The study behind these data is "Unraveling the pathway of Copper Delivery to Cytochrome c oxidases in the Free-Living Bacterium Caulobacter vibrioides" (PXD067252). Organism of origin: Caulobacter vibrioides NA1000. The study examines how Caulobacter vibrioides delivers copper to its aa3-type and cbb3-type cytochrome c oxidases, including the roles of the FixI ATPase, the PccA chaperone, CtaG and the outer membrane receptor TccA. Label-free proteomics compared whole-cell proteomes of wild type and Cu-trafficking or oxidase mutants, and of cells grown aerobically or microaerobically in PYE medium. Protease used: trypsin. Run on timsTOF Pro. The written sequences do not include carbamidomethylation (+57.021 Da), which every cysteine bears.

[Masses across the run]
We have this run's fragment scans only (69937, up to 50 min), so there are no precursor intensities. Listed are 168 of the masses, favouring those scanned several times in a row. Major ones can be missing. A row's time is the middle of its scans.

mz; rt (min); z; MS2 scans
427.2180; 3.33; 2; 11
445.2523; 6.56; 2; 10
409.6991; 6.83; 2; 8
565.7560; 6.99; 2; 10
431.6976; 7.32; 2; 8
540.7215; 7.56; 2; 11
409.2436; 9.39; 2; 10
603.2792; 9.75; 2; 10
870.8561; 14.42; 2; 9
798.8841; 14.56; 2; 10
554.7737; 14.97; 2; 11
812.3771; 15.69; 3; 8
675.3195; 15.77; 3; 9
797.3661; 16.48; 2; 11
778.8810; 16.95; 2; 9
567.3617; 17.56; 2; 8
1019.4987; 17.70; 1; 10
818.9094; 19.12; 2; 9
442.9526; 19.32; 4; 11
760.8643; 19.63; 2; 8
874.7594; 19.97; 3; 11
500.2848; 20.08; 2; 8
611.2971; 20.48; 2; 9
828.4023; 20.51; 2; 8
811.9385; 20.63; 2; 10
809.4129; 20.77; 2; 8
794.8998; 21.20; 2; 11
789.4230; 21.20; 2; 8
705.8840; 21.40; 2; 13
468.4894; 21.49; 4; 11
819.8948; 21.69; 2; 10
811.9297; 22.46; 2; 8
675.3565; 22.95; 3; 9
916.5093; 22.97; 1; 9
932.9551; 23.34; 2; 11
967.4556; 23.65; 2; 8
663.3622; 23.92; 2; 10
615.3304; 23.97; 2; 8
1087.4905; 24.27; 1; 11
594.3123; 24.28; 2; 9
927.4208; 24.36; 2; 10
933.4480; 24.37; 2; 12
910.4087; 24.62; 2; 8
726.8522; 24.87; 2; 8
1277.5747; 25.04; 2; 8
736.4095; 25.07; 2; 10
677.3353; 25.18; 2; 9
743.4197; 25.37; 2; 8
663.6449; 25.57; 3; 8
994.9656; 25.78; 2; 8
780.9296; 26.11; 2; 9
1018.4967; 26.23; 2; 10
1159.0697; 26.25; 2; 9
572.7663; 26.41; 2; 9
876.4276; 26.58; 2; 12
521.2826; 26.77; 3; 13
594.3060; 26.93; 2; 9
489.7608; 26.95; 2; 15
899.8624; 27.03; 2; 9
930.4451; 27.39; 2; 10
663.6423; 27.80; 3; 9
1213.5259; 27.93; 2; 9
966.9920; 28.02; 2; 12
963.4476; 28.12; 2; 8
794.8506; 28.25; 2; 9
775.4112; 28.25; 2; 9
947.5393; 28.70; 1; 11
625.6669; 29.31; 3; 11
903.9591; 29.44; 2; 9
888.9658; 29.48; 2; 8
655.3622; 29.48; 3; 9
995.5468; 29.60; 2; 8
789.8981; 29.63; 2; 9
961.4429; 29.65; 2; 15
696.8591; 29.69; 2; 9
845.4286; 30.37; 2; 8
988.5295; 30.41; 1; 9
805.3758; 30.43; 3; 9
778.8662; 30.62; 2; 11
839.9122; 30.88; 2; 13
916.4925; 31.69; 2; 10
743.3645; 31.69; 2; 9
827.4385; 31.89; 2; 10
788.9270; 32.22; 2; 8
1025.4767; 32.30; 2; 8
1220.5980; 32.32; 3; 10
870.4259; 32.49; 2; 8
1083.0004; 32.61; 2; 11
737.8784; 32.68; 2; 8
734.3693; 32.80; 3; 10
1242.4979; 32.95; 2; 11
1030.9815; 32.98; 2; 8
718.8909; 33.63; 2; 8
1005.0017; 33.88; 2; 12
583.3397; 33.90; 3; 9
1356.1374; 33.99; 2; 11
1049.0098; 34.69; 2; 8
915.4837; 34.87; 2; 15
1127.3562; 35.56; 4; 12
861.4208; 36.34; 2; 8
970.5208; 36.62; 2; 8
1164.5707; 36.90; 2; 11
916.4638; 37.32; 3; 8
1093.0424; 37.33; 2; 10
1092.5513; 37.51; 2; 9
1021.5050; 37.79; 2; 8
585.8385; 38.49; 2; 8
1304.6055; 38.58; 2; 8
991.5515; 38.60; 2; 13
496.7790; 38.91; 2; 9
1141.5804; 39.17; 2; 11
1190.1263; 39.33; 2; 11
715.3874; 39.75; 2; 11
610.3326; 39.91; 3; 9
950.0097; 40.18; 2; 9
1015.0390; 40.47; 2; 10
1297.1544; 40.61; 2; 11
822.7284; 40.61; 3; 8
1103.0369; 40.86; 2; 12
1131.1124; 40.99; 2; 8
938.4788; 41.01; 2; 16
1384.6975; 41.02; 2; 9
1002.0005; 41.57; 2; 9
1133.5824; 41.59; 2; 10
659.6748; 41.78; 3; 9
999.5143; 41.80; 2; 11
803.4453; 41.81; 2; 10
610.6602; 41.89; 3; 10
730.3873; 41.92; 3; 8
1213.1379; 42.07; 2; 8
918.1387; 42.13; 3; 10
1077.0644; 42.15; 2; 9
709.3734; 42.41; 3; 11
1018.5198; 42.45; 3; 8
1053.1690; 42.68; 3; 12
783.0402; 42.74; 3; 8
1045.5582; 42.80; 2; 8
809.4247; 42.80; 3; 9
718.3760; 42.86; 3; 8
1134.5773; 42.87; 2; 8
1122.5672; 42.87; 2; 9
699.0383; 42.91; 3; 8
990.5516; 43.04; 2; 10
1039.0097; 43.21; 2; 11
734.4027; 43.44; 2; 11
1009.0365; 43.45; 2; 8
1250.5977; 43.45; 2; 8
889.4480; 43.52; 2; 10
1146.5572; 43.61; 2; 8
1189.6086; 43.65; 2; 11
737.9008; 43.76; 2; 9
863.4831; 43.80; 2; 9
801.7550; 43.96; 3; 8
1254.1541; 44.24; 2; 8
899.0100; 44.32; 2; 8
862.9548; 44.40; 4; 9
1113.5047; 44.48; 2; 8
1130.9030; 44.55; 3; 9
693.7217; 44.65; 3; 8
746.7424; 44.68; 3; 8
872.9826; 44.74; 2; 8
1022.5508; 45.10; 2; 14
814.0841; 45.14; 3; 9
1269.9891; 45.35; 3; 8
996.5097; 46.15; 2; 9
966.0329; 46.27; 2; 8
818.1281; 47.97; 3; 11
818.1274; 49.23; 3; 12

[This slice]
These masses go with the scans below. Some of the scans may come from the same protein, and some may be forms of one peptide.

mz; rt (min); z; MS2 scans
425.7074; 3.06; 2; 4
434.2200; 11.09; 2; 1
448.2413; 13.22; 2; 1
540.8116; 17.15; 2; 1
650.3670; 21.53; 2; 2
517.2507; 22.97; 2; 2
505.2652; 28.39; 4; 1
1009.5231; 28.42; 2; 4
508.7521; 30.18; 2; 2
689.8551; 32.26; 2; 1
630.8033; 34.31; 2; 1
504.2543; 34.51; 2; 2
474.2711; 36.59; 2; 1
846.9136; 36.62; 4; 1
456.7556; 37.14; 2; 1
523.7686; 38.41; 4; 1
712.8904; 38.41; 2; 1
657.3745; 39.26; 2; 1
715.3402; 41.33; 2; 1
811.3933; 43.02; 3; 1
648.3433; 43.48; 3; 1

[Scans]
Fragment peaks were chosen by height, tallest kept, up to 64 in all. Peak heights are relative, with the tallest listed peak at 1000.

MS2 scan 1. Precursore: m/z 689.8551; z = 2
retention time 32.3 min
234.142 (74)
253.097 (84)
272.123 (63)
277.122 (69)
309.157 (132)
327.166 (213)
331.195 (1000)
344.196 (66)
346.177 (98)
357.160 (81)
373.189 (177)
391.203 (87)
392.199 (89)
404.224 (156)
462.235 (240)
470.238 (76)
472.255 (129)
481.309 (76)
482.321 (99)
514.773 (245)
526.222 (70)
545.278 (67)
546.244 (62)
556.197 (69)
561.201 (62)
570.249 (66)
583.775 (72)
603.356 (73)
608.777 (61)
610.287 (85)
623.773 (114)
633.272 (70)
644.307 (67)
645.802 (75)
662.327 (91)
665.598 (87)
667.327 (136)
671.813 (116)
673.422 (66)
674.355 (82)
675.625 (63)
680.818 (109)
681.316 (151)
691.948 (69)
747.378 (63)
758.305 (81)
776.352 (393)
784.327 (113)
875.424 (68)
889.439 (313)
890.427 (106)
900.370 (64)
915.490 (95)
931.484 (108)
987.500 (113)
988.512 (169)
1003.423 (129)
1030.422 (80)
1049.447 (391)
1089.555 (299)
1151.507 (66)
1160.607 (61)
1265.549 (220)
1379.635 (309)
Candidate: AFATVLDQETQR
Assignment confidence: 0.99
Alternatives: none
Protein: DUF885 domain-containing protein (CCNA_03148, A0A0H3CAV8)
Assigned peaks:
* 404.224 = y(3) +TQR
* 776.352 = y(6) +DQE
* 889.439 = y(7) +L
* 988.512 = y(8) +V
* 1089.555 = y(9) +T
* 545.278 = y(9)^2
* 1160.607 = y(10) +A
* 391.203 = b(4)
* 603.356 = b(6) +VL
* 644.307 = y(5)-17
* 373.189 = b(4)-18
* 472.255 = b(5)-18

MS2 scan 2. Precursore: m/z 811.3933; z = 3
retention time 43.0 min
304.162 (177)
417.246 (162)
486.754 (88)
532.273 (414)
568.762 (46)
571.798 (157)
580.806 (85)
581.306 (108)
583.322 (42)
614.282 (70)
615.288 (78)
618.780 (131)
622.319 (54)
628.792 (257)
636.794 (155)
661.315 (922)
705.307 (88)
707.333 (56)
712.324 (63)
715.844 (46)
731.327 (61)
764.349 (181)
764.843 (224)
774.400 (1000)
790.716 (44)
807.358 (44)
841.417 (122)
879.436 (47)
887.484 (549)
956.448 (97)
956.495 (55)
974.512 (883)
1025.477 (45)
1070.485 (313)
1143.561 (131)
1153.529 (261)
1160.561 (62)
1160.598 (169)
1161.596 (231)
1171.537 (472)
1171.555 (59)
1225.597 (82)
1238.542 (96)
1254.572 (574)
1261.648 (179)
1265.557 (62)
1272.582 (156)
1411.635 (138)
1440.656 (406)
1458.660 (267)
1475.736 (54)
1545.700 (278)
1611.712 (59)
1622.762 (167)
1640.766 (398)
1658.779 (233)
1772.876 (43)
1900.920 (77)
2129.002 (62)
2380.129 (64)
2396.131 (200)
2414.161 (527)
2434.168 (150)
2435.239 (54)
Candidate: SRPNASLDDNTTWSLIEDIER
Assignment confidence: 0.99
Alternatives: none
Protein: Proline iminopeptidase (CCNA_01285, A0A0H3C7R9)
Assigned peaks:
* 304.162 = y(2) +ER
* 417.246 = y(3) +I
* 532.273 = y(4) +D
* 661.315 = y(5) +E
* 774.400 = y(6) +I
* 887.484 = y(7) +L
* 974.512 = y(8) +S
* 1160.598 = y(9) +W
* 580.806 = y(9)^2
* 1261.648 = y(10) +T
* 841.417 = b(8)
* 956.448 = b(9) +D
* 1070.485 = b(10) +N
* 1171.537 = b(11) +T
* 1272.582 = b(12) +T
* 636.794 = b(12)^2
* 1458.660 = b(13) +W
* 1545.700 = b(14) +S
* 1658.779 = b(15) +L
* 1900.920 = b(17) +IE
* 2129.002 = b(19) +DI
* 956.495 = y(8)-18
* 1143.561 = y(9)-17
* 571.798 = y(9)-18^2
* 622.319 = y(10)-18^2
* 1153.529 = b(11)-18
* 1254.572 = b(12)-18
* 1440.656 = b(13)-18
* 764.349 = b(14)-18^2
* 764.843 = b(14)-17^2
* 1640.766 = b(15)-18
* 581.306 = y(9)^2 13C
* 1161.596 = y(9) 13C

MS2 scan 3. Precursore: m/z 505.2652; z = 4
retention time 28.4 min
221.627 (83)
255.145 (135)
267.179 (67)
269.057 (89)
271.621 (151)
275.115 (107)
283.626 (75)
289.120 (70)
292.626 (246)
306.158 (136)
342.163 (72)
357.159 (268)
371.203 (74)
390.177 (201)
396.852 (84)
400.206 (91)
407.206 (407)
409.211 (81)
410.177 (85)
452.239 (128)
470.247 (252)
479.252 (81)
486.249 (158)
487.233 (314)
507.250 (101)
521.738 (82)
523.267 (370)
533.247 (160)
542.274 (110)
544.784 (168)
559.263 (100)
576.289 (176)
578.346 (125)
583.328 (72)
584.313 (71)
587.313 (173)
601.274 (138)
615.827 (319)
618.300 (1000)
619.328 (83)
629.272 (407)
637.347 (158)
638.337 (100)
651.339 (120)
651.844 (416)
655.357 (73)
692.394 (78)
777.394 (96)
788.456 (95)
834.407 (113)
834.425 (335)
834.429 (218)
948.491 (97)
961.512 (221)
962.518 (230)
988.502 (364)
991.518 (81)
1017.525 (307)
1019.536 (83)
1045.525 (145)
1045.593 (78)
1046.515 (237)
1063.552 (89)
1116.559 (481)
Candidate: GKPCVILHGGPGGAVNPTMR
Assignment confidence: 0.99
Alternatives: none
Protein: Proline iminopeptidase (CCNA_01285, A0A0H3C7R9)
Assigned peaks:
* 306.158 = y(2) +MR
* 407.206 = y(3) +T
* 618.300 = y(5) +NP
* 542.274 = b(5)
* 655.357 = b(6) +I
* 962.518 = b(9) +LHG
* 1019.536 = b(10) +G
* 587.313 = b(12)^2 +PG
* 615.827 = b(13)^2 +G
* 651.339 = b(14)^2 +A
* 390.177 = y(3)-17
* 486.249 = y(4)-18
* 487.233 = y(4)-17
* 601.274 = y(5)-17
* 637.347 = b(6)-18
* 638.337 = b(6)-17
* 357.159 = internal-PCV
* 583.328 = internal-PCVIL

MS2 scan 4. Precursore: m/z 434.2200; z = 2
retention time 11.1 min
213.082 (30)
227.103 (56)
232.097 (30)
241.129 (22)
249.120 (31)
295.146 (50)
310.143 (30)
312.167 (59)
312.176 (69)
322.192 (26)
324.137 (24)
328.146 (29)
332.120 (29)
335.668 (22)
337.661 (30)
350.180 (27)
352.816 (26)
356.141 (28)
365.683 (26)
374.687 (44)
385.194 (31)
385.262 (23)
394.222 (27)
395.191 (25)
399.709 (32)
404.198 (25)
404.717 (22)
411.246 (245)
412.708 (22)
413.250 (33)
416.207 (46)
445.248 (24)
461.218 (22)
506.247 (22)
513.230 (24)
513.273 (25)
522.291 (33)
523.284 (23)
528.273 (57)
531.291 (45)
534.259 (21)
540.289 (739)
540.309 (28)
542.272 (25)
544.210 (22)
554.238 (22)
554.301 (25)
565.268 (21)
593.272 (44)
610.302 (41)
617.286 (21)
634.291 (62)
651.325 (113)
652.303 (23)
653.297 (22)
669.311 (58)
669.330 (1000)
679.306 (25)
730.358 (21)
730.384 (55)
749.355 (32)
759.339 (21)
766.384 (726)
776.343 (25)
Candidate: TPEEVHR
Assignment confidence: 0.99
Alternatives: none
Protein: DUF885 domain-containing protein (CCNA_03148, A0A0H3CAV8)
Assigned peaks:
* 312.176 = y(2) +HR
* 411.246 = y(3) +V
* 540.289 = y(4) +E
* 669.330 = y(5) +E
* 766.384 = y(6) +P
* 328.146 = b(3) +TPE
* 394.222 = y(3)-17
* 651.325 = y(5)-18
* 652.303 = y(5)-17
* 749.355 = y(6)-17
* 374.687 = y(6)-18^2
* 310.143 = b(3)-18
* 227.103 = internal-PE

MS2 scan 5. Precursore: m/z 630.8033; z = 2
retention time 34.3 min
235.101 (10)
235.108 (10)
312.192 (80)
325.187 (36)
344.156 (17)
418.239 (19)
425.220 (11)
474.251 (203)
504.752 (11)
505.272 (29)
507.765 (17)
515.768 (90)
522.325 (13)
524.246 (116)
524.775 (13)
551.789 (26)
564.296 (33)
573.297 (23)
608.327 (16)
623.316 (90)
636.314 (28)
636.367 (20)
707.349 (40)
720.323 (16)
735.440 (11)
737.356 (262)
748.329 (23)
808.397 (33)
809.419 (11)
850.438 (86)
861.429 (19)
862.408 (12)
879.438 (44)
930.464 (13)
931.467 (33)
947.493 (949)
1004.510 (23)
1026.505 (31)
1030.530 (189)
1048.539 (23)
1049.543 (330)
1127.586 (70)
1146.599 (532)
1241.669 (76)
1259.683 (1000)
Candidate: YAFATAMSSVGR
Assignment confidence: 0.90
Alternatives: none
Protein: Proline iminopeptidase (CCNA_01285, A0A0H3C7R9)
Assigned peaks:
* 418.239 = y(4)
* 505.272 = y(5) +S
* 636.314 = y(6) +M
* 707.349 = y(7) +A
* 808.397 = y(8) +T
* 879.438 = y(9) +A
* 1026.505 = y(10) +F
* 235.108 = b(2) +YA
* 861.429 = y(9)-18
* 862.408 = y(9)-17
* 504.752 = y(10)-18^2
Probably co-isolated: IPTPINVYGER, charge 2, m/z 629.84; its peaks: b(3) 312.192, b(5) 522.325, y(4) 524.246, y(5) 623.316, b(6) 636.367, b(7) 735.440, y(6) 737.356, y(7) 850.438, y(8) 947.493, y(9) 1048.539

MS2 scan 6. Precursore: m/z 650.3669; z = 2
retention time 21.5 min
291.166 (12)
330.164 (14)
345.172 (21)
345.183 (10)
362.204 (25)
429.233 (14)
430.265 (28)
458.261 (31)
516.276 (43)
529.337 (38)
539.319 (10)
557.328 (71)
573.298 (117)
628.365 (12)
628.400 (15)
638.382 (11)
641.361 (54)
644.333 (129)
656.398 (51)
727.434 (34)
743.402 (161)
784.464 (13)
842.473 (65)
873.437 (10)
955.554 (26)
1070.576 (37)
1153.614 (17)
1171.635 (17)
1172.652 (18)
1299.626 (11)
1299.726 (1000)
Candidate: KTDLVVAGPGAGSK
Assignment confidence: 0.99
Alternatives: none
Protein: DNA ligase (ligA, B8H5Y7)
Assigned peaks:
* 291.166 = y(3) +GSK
* 362.204 = y(4) +A
* 516.276 = y(6) +PG
* 573.298 = y(7) +G
* 644.333 = y(8) +A
* 743.402 = y(9) +V
* 842.473 = y(10) +V
* 955.554 = y(11) +L
* 1070.576 = y(12) +D
* 1171.635 = y(13) +T
* 345.172 = b(3) +KTD
* 458.261 = b(4) +L
* 557.328 = b(5) +V
* 656.398 = b(6) +V
* 727.434 = b(7) +A
* 784.464 = b(8) +G
* 1153.614 = b(13)
* 539.319 = b(5)-18
* 638.382 = b(6)-18
* 430.265 = a(4)
* 529.337 = a(5)
* 628.400 = a(6)
* 641.361 = parent-18^2
* 1299.726 = parent
* 330.164 = internal-TDL
* 429.233 = internal-TDLV

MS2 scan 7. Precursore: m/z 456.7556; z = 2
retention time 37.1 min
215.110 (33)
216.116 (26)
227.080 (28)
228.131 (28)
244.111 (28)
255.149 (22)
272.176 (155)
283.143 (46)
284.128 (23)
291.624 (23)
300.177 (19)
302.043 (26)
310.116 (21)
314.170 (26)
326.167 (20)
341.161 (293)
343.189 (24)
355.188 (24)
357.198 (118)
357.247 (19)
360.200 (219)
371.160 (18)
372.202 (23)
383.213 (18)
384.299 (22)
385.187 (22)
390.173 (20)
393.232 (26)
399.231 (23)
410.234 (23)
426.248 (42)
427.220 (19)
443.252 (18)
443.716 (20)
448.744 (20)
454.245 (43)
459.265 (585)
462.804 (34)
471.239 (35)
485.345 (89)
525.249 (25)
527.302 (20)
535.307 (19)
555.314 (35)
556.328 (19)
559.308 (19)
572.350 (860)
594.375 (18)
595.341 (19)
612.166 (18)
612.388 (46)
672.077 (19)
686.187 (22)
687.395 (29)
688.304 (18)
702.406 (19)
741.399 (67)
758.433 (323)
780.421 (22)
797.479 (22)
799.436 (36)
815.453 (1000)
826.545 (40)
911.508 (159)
Candidate: PGWIVQGR
Assignment confidence: 0.99
Alternatives: none
Protein: Proline iminopeptidase (CCNA_01285, A0A0H3C7R9)
Assigned peaks:
* 360.200 = y(3) +QGR
* 459.265 = y(4) +V
* 572.350 = y(5) +I
* 758.433 = y(6) +W
* 815.453 = y(7) +G
* 341.161 = b(3) +PGW
* 454.245 = b(4) +I
* 741.399 = y(6)-17
* 535.307 = b(5)-18
* 426.248 = a(4)
* 527.302 = internal-WIVQ

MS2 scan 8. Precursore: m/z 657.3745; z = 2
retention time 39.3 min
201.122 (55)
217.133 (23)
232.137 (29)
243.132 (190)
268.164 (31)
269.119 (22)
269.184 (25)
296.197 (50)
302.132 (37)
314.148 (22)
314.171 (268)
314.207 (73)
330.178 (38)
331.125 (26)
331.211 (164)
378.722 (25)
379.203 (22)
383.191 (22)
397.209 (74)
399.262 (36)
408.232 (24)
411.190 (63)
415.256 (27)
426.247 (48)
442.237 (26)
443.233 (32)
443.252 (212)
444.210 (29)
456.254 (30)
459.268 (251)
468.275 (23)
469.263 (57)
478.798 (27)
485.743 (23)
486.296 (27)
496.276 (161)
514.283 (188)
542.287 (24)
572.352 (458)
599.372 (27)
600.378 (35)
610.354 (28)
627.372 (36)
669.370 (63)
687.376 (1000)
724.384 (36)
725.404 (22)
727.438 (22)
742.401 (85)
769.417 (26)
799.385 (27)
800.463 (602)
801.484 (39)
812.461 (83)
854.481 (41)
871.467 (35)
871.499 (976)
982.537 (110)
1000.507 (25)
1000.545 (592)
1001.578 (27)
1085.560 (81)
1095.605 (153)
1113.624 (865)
Candidate: TVLEAIDLQVGR
Assignment confidence: 0.99
Alternatives: none
Protein: DNA ligase (ligA, B8H5Y7)
Assigned peaks:
* 232.137 = y(2) +GR
* 331.211 = y(3) +V
* 459.268 = y(4) +Q
* 572.352 = y(5) +L
* 687.376 = y(6) +D
* 800.463 = y(7) +I
* 871.499 = y(8) +A
* 1000.545 = y(9) +E
* 1113.624 = y(10) +L
* 201.122 = b(2) +TV
* 314.207 = b(3) +L
* 443.252 = b(4) +E
* 514.283 = b(5) +A
* 627.372 = b(6) +I
* 742.401 = b(7) +D
* 442.237 = y(4)-17
* 669.370 = y(6)-18
* 854.481 = y(8)-17
* 982.537 = y(9)-18
* 1095.605 = y(10)-18
* 296.197 = b(3)-18
* 496.276 = b(5)-18
* 724.384 = b(7)-18
* 415.256 = a(4)
* 486.296 = a(5)
* 599.372 = a(6)
* 243.132 = internal-LE
* 314.171 = internal-LEA

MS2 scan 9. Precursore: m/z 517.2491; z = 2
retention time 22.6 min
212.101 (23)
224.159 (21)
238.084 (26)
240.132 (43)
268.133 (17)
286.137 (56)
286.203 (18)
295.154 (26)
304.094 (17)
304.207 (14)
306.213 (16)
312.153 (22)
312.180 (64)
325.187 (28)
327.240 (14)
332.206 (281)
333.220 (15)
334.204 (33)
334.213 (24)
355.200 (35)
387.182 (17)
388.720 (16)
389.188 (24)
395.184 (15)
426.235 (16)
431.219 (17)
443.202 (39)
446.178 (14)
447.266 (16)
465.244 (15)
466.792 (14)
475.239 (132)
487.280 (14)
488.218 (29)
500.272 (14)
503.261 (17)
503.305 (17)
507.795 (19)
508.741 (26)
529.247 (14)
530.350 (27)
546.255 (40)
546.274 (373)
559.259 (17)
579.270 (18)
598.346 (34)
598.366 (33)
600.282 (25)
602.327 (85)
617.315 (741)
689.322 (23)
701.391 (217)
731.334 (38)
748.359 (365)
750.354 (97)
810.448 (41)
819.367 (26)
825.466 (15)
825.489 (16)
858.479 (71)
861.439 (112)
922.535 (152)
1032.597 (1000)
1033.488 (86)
Candidate: GDLMAAYHR
Assignment confidence: 0.99
Alternatives: none
Protein: Proline iminopeptidase (CCNA_01285, A0A0H3C7R9)
Assigned peaks:
* 312.180 = y(2) +HR
* 475.239 = y(3) +Y
* 546.274 = y(4) +A
* 617.315 = y(5) +A
* 748.359 = y(6) +M
* 861.439 = y(7) +L
* 431.219 = y(7)^2
* 286.137 = b(3) +GDL
* 488.218 = b(5) +MA
* 559.259 = b(6) +A
* 295.154 = y(2)-17
* 529.247 = y(4)-17
* 600.282 = y(5)-17
* 731.334 = y(6)-17
* 268.133 = b(3)-18
* 508.741 = parent-17^2
* 1033.488 = parent
* 443.202 = internal-AAYH

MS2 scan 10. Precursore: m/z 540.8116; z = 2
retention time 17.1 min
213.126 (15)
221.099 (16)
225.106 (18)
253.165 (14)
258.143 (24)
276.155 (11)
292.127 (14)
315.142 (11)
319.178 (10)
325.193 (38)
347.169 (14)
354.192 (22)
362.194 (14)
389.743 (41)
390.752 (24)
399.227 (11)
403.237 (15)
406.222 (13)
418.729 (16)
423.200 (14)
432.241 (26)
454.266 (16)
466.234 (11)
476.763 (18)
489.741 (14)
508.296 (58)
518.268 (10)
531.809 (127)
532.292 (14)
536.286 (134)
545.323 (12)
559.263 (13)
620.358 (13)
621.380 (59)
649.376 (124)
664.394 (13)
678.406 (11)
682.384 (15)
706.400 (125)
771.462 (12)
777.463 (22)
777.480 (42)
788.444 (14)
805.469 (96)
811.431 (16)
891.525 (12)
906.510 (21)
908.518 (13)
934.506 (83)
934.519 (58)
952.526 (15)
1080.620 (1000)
Candidate: LREHLGVEK
Assignment confidence: 0.99
Alternatives: none
Protein: Proline iminopeptidase (CCNA_01285, A0A0H3C7R9)
Assigned peaks:
* 276.155 = y(2) +EK
* 432.241 = y(4) +GV
* 545.323 = y(5) +L
* 682.384 = y(6) +H
* 811.431 = y(7) +E
* 406.222 = y(7)^2
* 399.227 = b(3) +LRE
* 536.286 = b(4) +H
* 649.376 = b(5) +L
* 325.193 = b(5)^2
* 706.400 = b(6) +G
* 805.469 = b(7) +V
* 403.237 = b(7)^2
* 934.506 = b(8) +E
* 258.143 = y(2)-18
* 253.165 = b(2)-17
* 788.444 = b(7)-17
* 508.296 = a(4)
* 621.380 = a(5)
* 678.406 = a(6)
* 906.510 = a(8)
* 531.809 = parent-18^2
* 532.292 = parent-17^2
* 1080.620 = parent

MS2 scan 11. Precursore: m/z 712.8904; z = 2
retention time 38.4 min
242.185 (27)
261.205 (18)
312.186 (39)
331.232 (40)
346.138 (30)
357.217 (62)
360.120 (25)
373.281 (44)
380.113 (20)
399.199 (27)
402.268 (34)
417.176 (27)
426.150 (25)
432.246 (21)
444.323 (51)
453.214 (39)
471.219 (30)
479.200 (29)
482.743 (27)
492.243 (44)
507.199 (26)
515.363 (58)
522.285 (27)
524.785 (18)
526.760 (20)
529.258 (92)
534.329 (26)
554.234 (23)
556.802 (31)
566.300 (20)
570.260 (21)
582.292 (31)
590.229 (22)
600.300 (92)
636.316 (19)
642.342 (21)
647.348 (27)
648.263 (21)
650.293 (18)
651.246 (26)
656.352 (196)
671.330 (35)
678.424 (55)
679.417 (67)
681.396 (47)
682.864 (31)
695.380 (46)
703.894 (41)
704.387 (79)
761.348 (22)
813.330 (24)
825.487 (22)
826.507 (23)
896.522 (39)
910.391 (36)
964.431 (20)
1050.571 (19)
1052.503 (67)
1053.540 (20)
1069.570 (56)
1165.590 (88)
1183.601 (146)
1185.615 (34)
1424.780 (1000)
Candidate: LKDGDAFYAALLK
Assignment confidence: 0.99
Alternatives: none
Protein: DUF885 domain-containing protein (CCNA_03148, A0A0H3CAV8)
Assigned peaks:
* 373.281 = y(3) +LLK
* 444.323 = y(4) +A
* 515.363 = y(5) +A
* 678.424 = y(6) +Y
* 825.487 = y(7) +F
* 896.522 = y(8) +A
* 1183.601 = y(11) +DGD
* 656.352 = y(12)^2 +K
* 242.185 = b(2) +LK
* 357.217 = b(3) +D
* 529.258 = b(5) +GD
* 600.300 = b(6) +A
* 1052.503 = b(10)
* 526.760 = b(10)^2
* 1165.590 = b(11) +L
* 1050.571 = y(10)-18
* 647.348 = y(12)-18^2
* 582.292 = b(6)-18
* 964.431 = b(9)-17
* 703.894 = parent-18^2
* 704.387 = parent-17^2
* 1424.780 = parent
* 453.214 = internal-AFYA

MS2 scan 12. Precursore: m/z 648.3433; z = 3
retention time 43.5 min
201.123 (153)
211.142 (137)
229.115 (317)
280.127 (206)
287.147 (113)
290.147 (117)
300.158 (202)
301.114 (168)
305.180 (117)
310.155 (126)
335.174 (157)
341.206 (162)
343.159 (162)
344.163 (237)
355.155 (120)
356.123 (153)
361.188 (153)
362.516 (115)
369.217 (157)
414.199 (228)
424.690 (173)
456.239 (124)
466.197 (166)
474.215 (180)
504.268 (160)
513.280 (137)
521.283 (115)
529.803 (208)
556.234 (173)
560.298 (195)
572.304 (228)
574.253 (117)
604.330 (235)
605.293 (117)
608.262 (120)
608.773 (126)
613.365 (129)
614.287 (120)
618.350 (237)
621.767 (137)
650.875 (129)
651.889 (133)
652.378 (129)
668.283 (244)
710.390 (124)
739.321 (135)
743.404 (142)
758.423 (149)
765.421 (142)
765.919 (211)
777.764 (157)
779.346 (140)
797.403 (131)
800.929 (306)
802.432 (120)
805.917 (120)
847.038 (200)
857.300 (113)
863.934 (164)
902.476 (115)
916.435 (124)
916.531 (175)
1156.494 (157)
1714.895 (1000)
Candidate: DLNANDLEAAAKIIEGSAK
Assignment confidence: 0.45
Alternatives: DLNANDIEAAAKIIEGSAK - 0.45
The sequence fits with Ile and with Leu.
Protein: Large ribosomal subunit protein uL11 (rplK, B8H0P4)
Assigned peaks, assuming the first:
* 305.180 = y(3) +SAK
* 604.330 = y(6) +IEG
* 916.531 = y(9) +AKI
* 650.875 = y(13)^2
* 765.421 = y(15)^2 +ND
* 800.929 = y(16)^2 +A
* 1714.895 = y(17) +N
* 572.304 = y(17)^3
* 229.115 = b(2) +DL
* 343.159 = b(3) +N
* 414.199 = b(4) +A
* 474.215 = y(5)-17
* 739.321 = b(7)-17
* 605.293 = b(12)-17^2
* 201.123 = a(2)
* 301.114 = internal-AND
* 765.919 = y(15)^2 13C

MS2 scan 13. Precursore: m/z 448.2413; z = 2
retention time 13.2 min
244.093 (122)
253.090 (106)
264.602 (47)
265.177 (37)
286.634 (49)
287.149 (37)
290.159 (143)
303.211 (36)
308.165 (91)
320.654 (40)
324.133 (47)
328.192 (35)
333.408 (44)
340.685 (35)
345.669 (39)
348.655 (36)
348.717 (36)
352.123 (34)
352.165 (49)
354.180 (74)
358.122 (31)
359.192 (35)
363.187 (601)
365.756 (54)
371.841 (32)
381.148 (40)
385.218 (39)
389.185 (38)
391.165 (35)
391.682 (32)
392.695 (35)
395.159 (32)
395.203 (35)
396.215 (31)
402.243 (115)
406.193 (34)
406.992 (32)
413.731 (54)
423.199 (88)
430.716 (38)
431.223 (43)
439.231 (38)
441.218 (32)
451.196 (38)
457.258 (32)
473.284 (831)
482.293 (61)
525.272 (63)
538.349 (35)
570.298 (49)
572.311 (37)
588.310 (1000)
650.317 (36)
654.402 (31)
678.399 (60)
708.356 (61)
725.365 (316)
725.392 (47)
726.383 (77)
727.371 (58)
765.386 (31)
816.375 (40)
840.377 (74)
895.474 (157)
Candidate: AVHDAGIGR
Assignment confidence: 0.99
Alternatives: none
Protein: DUF885 domain-containing protein (CCNA_03148, A0A0H3CAV8)
Assigned peaks:
* 402.243 = y(4)
* 473.284 = y(5) +A
* 588.310 = y(6) +D
* 725.365 = y(7) +H
* 363.187 = y(7)^2
* 423.199 = b(4)
* 328.192 = y(3)-17
* 385.218 = y(4)-17
* 570.298 = y(6)-18
* 708.356 = y(7)-17
* 354.180 = y(7)-18^2
* 290.159 = b(3)-18
* 395.203 = a(4)
* 439.231 = parent-18^2
* 895.474 = parent
* 244.093 = internal-DAG
* 381.148 = internal-HDAG

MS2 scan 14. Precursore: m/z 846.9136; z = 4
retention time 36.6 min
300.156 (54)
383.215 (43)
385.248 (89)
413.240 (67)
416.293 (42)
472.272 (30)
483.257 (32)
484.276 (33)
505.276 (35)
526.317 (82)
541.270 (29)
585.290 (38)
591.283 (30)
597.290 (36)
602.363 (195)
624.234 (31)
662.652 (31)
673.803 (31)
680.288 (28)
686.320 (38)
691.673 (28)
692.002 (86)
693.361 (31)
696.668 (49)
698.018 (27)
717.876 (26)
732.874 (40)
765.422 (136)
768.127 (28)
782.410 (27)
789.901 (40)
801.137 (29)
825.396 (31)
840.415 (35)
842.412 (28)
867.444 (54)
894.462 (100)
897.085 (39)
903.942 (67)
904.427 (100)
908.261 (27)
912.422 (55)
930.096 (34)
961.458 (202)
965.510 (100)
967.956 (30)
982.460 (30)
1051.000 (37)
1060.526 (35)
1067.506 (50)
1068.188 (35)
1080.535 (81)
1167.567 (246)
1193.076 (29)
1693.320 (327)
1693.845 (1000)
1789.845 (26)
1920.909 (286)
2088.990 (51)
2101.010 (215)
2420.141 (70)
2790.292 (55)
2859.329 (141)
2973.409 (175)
Candidate: LADLLATHDIAYHQEDNPTVSDAEYDALKR
Assignment confidence: 0.99
Alternatives: none
Protein: DNA ligase (ligA, B8H5Y7)
Assigned peaks:
* 416.293 = y(3) +LKR
* 602.363 = y(5) +DA
* 765.422 = y(6) +Y
* 383.215 = y(6)^2
* 894.462 = y(7) +E
* 965.510 = y(8) +A
* 483.257 = y(8)^2
* 1080.535 = y(9) +D
* 1167.567 = y(10) +S
* 732.874 = y(13)^2 +PTV
* 789.901 = y(14)^2 +N
* 696.668 = y(18)^3
* 930.096 = y(24)^3
* 2859.329 = y(25) +A
* 1067.506 = y(28)^3 +DLL
* 300.156 = b(3) +LAD
* 413.240 = b(4) +L
* 526.317 = b(5) +L
* 717.876 = b(13)^2
* 903.942 = b(16)^2 +QED
* 1920.909 = b(17) +N
* 2420.141 = b(22)
* 1789.845 = b(16)-17
* 2101.010 = b(19)-18
* 1051.000 = b(19)-18^2
* 385.248 = a(4)
* 842.412 = parent-18^4

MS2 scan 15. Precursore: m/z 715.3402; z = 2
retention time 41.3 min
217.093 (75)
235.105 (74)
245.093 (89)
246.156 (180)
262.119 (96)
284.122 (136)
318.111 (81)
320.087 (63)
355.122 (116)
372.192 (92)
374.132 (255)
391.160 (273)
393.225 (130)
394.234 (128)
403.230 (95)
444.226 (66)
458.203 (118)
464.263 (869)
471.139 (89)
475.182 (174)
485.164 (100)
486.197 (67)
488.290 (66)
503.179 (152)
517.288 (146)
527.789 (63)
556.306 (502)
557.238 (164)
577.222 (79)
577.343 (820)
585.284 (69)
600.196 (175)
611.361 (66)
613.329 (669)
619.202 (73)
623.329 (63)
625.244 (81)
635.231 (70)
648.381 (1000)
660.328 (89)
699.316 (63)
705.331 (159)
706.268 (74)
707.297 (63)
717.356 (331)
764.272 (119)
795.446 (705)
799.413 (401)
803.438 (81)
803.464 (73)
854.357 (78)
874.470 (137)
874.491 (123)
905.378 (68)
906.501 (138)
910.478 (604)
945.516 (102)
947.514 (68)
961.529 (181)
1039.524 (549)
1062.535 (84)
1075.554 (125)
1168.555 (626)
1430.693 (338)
Candidate: FNEEDFAIAFAR
Assignment confidence: 0.99
Alternatives: none
Protein: Proline iminopeptidase (CCNA_01285, A0A0H3C7R9)
Assigned peaks:
* 246.156 = y(2) +AR
* 393.225 = y(3) +F
* 464.263 = y(4) +A
* 577.343 = y(5) +I
* 648.381 = y(6) +A
* 795.446 = y(7) +F
* 910.478 = y(8) +D
* 1039.524 = y(9) +E
* 1168.555 = y(10) +E
* 262.119 = b(2) +FN
* 391.160 = b(3) +E
* 635.231 = b(5) +ED
* 245.093 = b(2)-17
* 374.132 = b(3)-17
* 503.179 = b(4)-17
Probably co-isolated: APDAMAAAEMALIR, charge 2, m/z 715.86; its peaks: b(3) 284.122, b(6) 557.238, b(8) 699.316, y(7) 803.438, y(9) 945.516

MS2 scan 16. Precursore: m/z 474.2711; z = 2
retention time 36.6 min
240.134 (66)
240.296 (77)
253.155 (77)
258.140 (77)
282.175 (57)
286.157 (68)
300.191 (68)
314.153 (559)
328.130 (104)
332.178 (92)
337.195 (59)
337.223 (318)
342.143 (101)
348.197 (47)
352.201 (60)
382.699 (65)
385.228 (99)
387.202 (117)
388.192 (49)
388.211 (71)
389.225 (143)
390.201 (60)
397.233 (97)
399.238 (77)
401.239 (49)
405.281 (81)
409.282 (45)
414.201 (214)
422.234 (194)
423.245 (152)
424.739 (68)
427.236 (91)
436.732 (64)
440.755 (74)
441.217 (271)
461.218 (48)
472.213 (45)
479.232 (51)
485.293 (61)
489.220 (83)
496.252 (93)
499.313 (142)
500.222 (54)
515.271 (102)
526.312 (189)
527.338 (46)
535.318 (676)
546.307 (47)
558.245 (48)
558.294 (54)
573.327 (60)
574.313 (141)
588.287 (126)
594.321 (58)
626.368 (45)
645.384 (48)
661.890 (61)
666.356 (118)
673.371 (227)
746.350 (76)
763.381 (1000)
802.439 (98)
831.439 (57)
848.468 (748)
Candidate: VLS[-18.0106]MIFQK
Assignment confidence: 0.85
Alternatives: something unlisted - 0.15
Protein: Ornithine carbamoyltransferase (argF, Q9A653)
Assigned peaks:
* 422.234 = y(3) +FQK
* 535.318 = y(4) +I
* 666.356 = y(5) +M
* 848.468 = y(7) +LS[-18.0106]
* 424.739 = y(7)^2
* 526.312 = b(5)
* 673.371 = b(6) +F
* 258.140 = y(2)-17
* 831.439 = y(7)-17
* 314.153 = internal-LS[-18.0106]M
* 427.236 = internal-LS[-18.0106]MI
* 461.218 = internal-S[-18.0106]MIF

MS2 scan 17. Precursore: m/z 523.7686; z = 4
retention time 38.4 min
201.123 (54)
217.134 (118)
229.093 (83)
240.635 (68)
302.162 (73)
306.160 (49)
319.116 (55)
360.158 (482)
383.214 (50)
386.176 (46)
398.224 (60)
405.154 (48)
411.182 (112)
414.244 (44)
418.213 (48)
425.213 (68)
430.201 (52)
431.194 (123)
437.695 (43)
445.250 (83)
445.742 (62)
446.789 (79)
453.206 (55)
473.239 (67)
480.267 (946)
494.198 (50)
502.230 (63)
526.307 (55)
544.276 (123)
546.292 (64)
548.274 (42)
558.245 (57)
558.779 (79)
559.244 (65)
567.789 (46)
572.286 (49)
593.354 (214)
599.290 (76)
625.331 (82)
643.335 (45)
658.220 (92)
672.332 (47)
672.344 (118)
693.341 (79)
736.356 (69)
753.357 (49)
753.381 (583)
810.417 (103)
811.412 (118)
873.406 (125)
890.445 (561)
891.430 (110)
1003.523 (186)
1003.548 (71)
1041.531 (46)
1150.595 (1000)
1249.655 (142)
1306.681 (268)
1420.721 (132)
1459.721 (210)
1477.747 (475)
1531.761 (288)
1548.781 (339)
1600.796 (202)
Candidate: LMDLAAGNGVFLHCLPAHR
Assignment confidence: 0.99
Alternatives: none
Protein: Ornithine carbamoyltransferase (argF, Q9A653)
Assigned peaks:
* 383.214 = y(3) +AHR
* 480.267 = y(4) +P
* 240.635 = y(4)^2
* 593.354 = y(5) +L
* 753.381 = y(6) +C
* 890.445 = y(7) +H
* 1003.523 = y(8) +L
* 1150.595 = y(9) +F
* 1249.655 = y(10) +V
* 625.331 = y(10)^2
* 1306.681 = y(11) +G
* 1420.721 = y(12) +N
* 1477.747 = y(13) +G
* 1548.781 = y(14) +A
* 810.417 = y(15)^2 +A
* 360.158 = b(3) +LMD
* 473.239 = b(4) +L
* 544.276 = b(5) +A
* 672.344 = b(7) +AG
* 736.356 = y(6)-17
* 873.406 = y(7)-17
* 1531.761 = y(14)-17
* 217.134 = a(2)
* 445.250 = a(4)
* 229.093 = internal-GNG
* 411.182 = internal-LHC
* 431.194 = internal-MDLA
* 558.245 = internal-FLHC

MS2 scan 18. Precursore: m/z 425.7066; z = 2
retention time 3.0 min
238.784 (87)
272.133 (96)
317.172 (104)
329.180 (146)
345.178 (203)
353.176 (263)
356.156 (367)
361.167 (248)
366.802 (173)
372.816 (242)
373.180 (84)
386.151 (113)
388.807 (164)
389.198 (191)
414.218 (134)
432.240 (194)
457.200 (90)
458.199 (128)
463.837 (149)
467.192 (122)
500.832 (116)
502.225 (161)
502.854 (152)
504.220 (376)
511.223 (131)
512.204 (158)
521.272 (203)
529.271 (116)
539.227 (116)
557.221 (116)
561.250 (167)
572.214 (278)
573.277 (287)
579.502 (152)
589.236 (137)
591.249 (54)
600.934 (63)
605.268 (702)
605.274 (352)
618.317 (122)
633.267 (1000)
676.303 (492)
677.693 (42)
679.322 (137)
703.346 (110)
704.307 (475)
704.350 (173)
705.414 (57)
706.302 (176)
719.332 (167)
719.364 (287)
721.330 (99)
Candidate: MTRDEAK
Assignment confidence: 0.98
Alternatives: none
Protein: DNA ligase (ligA, B8H5Y7)
Assigned peaks:
* 618.317 = y(5)
* 719.364 = y(6) +T
* 389.198 = b(3) +MTR
* 504.220 = b(4) +D
* 633.267 = b(5) +E
* 704.307 = b(6) +A
* 329.180 = y(3)-18
* 605.268 = a(5)
* 676.303 = a(6)
* 373.180 = internal-TRD
* 502.225 = internal-TRDE

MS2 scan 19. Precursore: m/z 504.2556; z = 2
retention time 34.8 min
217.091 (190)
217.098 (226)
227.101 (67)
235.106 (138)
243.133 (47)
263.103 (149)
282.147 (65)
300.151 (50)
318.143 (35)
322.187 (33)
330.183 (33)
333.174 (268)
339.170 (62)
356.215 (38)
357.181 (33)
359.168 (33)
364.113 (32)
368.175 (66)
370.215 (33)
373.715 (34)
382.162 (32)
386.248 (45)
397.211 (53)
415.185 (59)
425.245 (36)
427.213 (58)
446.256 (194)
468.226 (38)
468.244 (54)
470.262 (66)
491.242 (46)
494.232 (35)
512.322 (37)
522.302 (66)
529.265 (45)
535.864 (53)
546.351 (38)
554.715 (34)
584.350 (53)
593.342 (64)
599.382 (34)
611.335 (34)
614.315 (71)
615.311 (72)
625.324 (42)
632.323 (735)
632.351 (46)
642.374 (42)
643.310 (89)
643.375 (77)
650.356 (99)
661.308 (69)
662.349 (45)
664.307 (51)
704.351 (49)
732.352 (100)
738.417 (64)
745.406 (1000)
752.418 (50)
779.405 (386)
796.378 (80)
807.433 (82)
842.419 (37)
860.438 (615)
Candidate: FDIEGLGEK
Assignment confidence: 0.99
Alternatives: none
Protein: DNA ligase (ligA, B8H5Y7)
Assigned peaks:
* 333.174 = y(3) +GEK
* 446.256 = y(4) +L
* 632.323 = y(6) +EG
* 745.406 = y(7) +I
* 860.438 = y(8) +D
* 263.103 = b(2) +FD
* 732.352 = b(7)
* 614.315 = y(6)-18
* 842.419 = y(8)-18
* 235.106 = a(2)
* 243.133 = internal-IE

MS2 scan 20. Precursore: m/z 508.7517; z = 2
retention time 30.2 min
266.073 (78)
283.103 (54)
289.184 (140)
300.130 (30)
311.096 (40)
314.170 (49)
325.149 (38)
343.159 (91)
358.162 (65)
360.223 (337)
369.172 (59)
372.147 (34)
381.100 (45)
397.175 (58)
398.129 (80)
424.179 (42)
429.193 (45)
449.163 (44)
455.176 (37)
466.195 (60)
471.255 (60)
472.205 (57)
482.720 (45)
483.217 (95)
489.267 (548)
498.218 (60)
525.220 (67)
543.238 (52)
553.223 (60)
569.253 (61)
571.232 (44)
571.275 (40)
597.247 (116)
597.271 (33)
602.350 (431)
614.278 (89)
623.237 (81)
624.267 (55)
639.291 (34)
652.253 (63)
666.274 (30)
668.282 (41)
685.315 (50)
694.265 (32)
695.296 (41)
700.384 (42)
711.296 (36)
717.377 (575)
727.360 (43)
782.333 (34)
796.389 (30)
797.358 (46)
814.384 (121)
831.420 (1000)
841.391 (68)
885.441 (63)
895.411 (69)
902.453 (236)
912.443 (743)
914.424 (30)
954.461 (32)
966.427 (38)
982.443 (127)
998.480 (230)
Candidate: NANDLEAAAK
Assignment confidence: 0.50
Alternatives: NANDIEAAAK - 0.50
The sequence fits with Ile and with Leu.
Protein: Large ribosomal subunit protein uL11 (rplK, B8H0P4)
Assigned peaks, assuming the first:
* 289.184 = y(3) +AAK
* 360.223 = y(4) +A
* 489.267 = y(5) +E
* 602.350 = y(6) +L
* 717.377 = y(7) +D
* 831.420 = y(8) +N
* 902.453 = y(9) +A
* 300.130 = b(3) +NAN
* 471.255 = y(5)-18
* 283.103 = b(3)-17
* 398.129 = b(4)-17
* 711.296 = b(7)-17
* 782.333 = b(8)-17
* 314.170 = internal-LEA
* 343.159 = internal-NDL
* 358.162 = internal-DLE
* 472.205 = internal-NDLE

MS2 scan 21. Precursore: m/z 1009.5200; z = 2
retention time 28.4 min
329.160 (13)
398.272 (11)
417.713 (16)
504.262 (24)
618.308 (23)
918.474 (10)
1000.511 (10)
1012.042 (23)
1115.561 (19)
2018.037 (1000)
Candidate: GKPCVILHGGPGGAVNPTMR
Assignment confidence: 0.60
Alternatives: something unlisted - 0.40
Protein: Proline iminopeptidase (CCNA_01285, A0A0H3C7R9), if the peptide is right
Assigned peaks:
* 504.262 = y(4)
* 618.308 = y(5) +N
* 1000.511 = parent-18^2
* 2018.037 = parent

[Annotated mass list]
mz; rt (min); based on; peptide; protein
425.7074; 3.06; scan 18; MTRDEAK; ligA
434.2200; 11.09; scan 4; TPEEVHR; DUF885 domain-containing protein (A0A0H3CAV8)
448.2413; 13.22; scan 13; AVHDAGIGR; DUF885 domain-containing protein (A0A0H3CAV8)
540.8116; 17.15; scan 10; LREHLGVEK; Proline iminopeptidase (A0A0H3C7R9)
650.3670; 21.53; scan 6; KTDLVVAGPGAGSK; ligA
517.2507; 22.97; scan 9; GDLMAAYHR; Proline iminopeptidase (A0A0H3C7R9)
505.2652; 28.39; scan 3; GKPCVILHGGPGGAVNPTMR; Proline iminopeptidase (A0A0H3C7R9)
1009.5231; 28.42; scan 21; GKPCVILHGGPGGAVNPTMR (uncertain); Proline iminopeptidase (A0A0H3C7R9), if the peptide is right
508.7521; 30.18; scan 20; NANDLEAAAK (I or L uncertain); rplK
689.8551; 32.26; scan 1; AFATVLDQETQR; DUF885 domain-containing protein (A0A0H3CAV8)
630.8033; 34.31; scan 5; YAFATAMSSVGR; Proline iminopeptidase (A0A0H3C7R9)
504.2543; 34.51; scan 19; FDIEGLGEK; ligA
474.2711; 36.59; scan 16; VLS[-18.0106]MIFQK; argF
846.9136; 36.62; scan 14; LADLLATHDIAYHQEDNPTVSDAEYDALKR; ligA
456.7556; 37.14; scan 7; PGWIVQGR; Proline iminopeptidase (A0A0H3C7R9)
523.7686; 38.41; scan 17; LMDLAAGNGVFLHCLPAHR; argF
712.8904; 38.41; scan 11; LKDGDAFYAALLK; DUF885 domain-containing protein (A0A0H3CAV8)
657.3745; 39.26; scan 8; TVLEAIDLQVGR; ligA
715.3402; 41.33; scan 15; FNEEDFAIAFAR; Proline iminopeptidase (A0A0H3C7R9)
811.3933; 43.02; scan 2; SRPNASLDDNTTWSLIEDIER; Proline iminopeptidase (A0A0H3C7R9)
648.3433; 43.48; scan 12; DLNANDLEAAAKIIEGSAK (I or L uncertain); rplK

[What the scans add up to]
- Scans 1, 4, 11 and 13: 4 peptides of DUF885 domain-containing protein (CCNA_03148, A0A0H3CAV8). These scans cover residues 171-182, 262-283 and 291-297 of its 597 residues.
- Scans 2, 3, 5, 7, 9, 10 and 15: 7 peptides of Proline iminopeptidase (CCNA_01285, A0A0H3C7R9). These scans cover residues 4-15, 48-67, 88-117, 186-194, 231-242 and 271-278 of its 329 residues. Scan 21 may belong here too.
- Scans 6, 8, 14, 18 and 19: 5 peptides of DNA ligase (ligA, B8H5Y7). These scans cover residues 21-50, 334-345, 468-476, 724-730 and 747-760 of its 783 residues.
- Scans 12 and 20: 2 peptides of Large ribosomal subunit protein uL11 (rplK, B8H0P4). These scans cover residues 116-134 of its 143 residues.
- Scans 16 and 17: 2 peptides of Ornithine carbamoyltransferase (argF, Q9A653). These scans cover residues 50-57 and 254-272 of its 311 residues.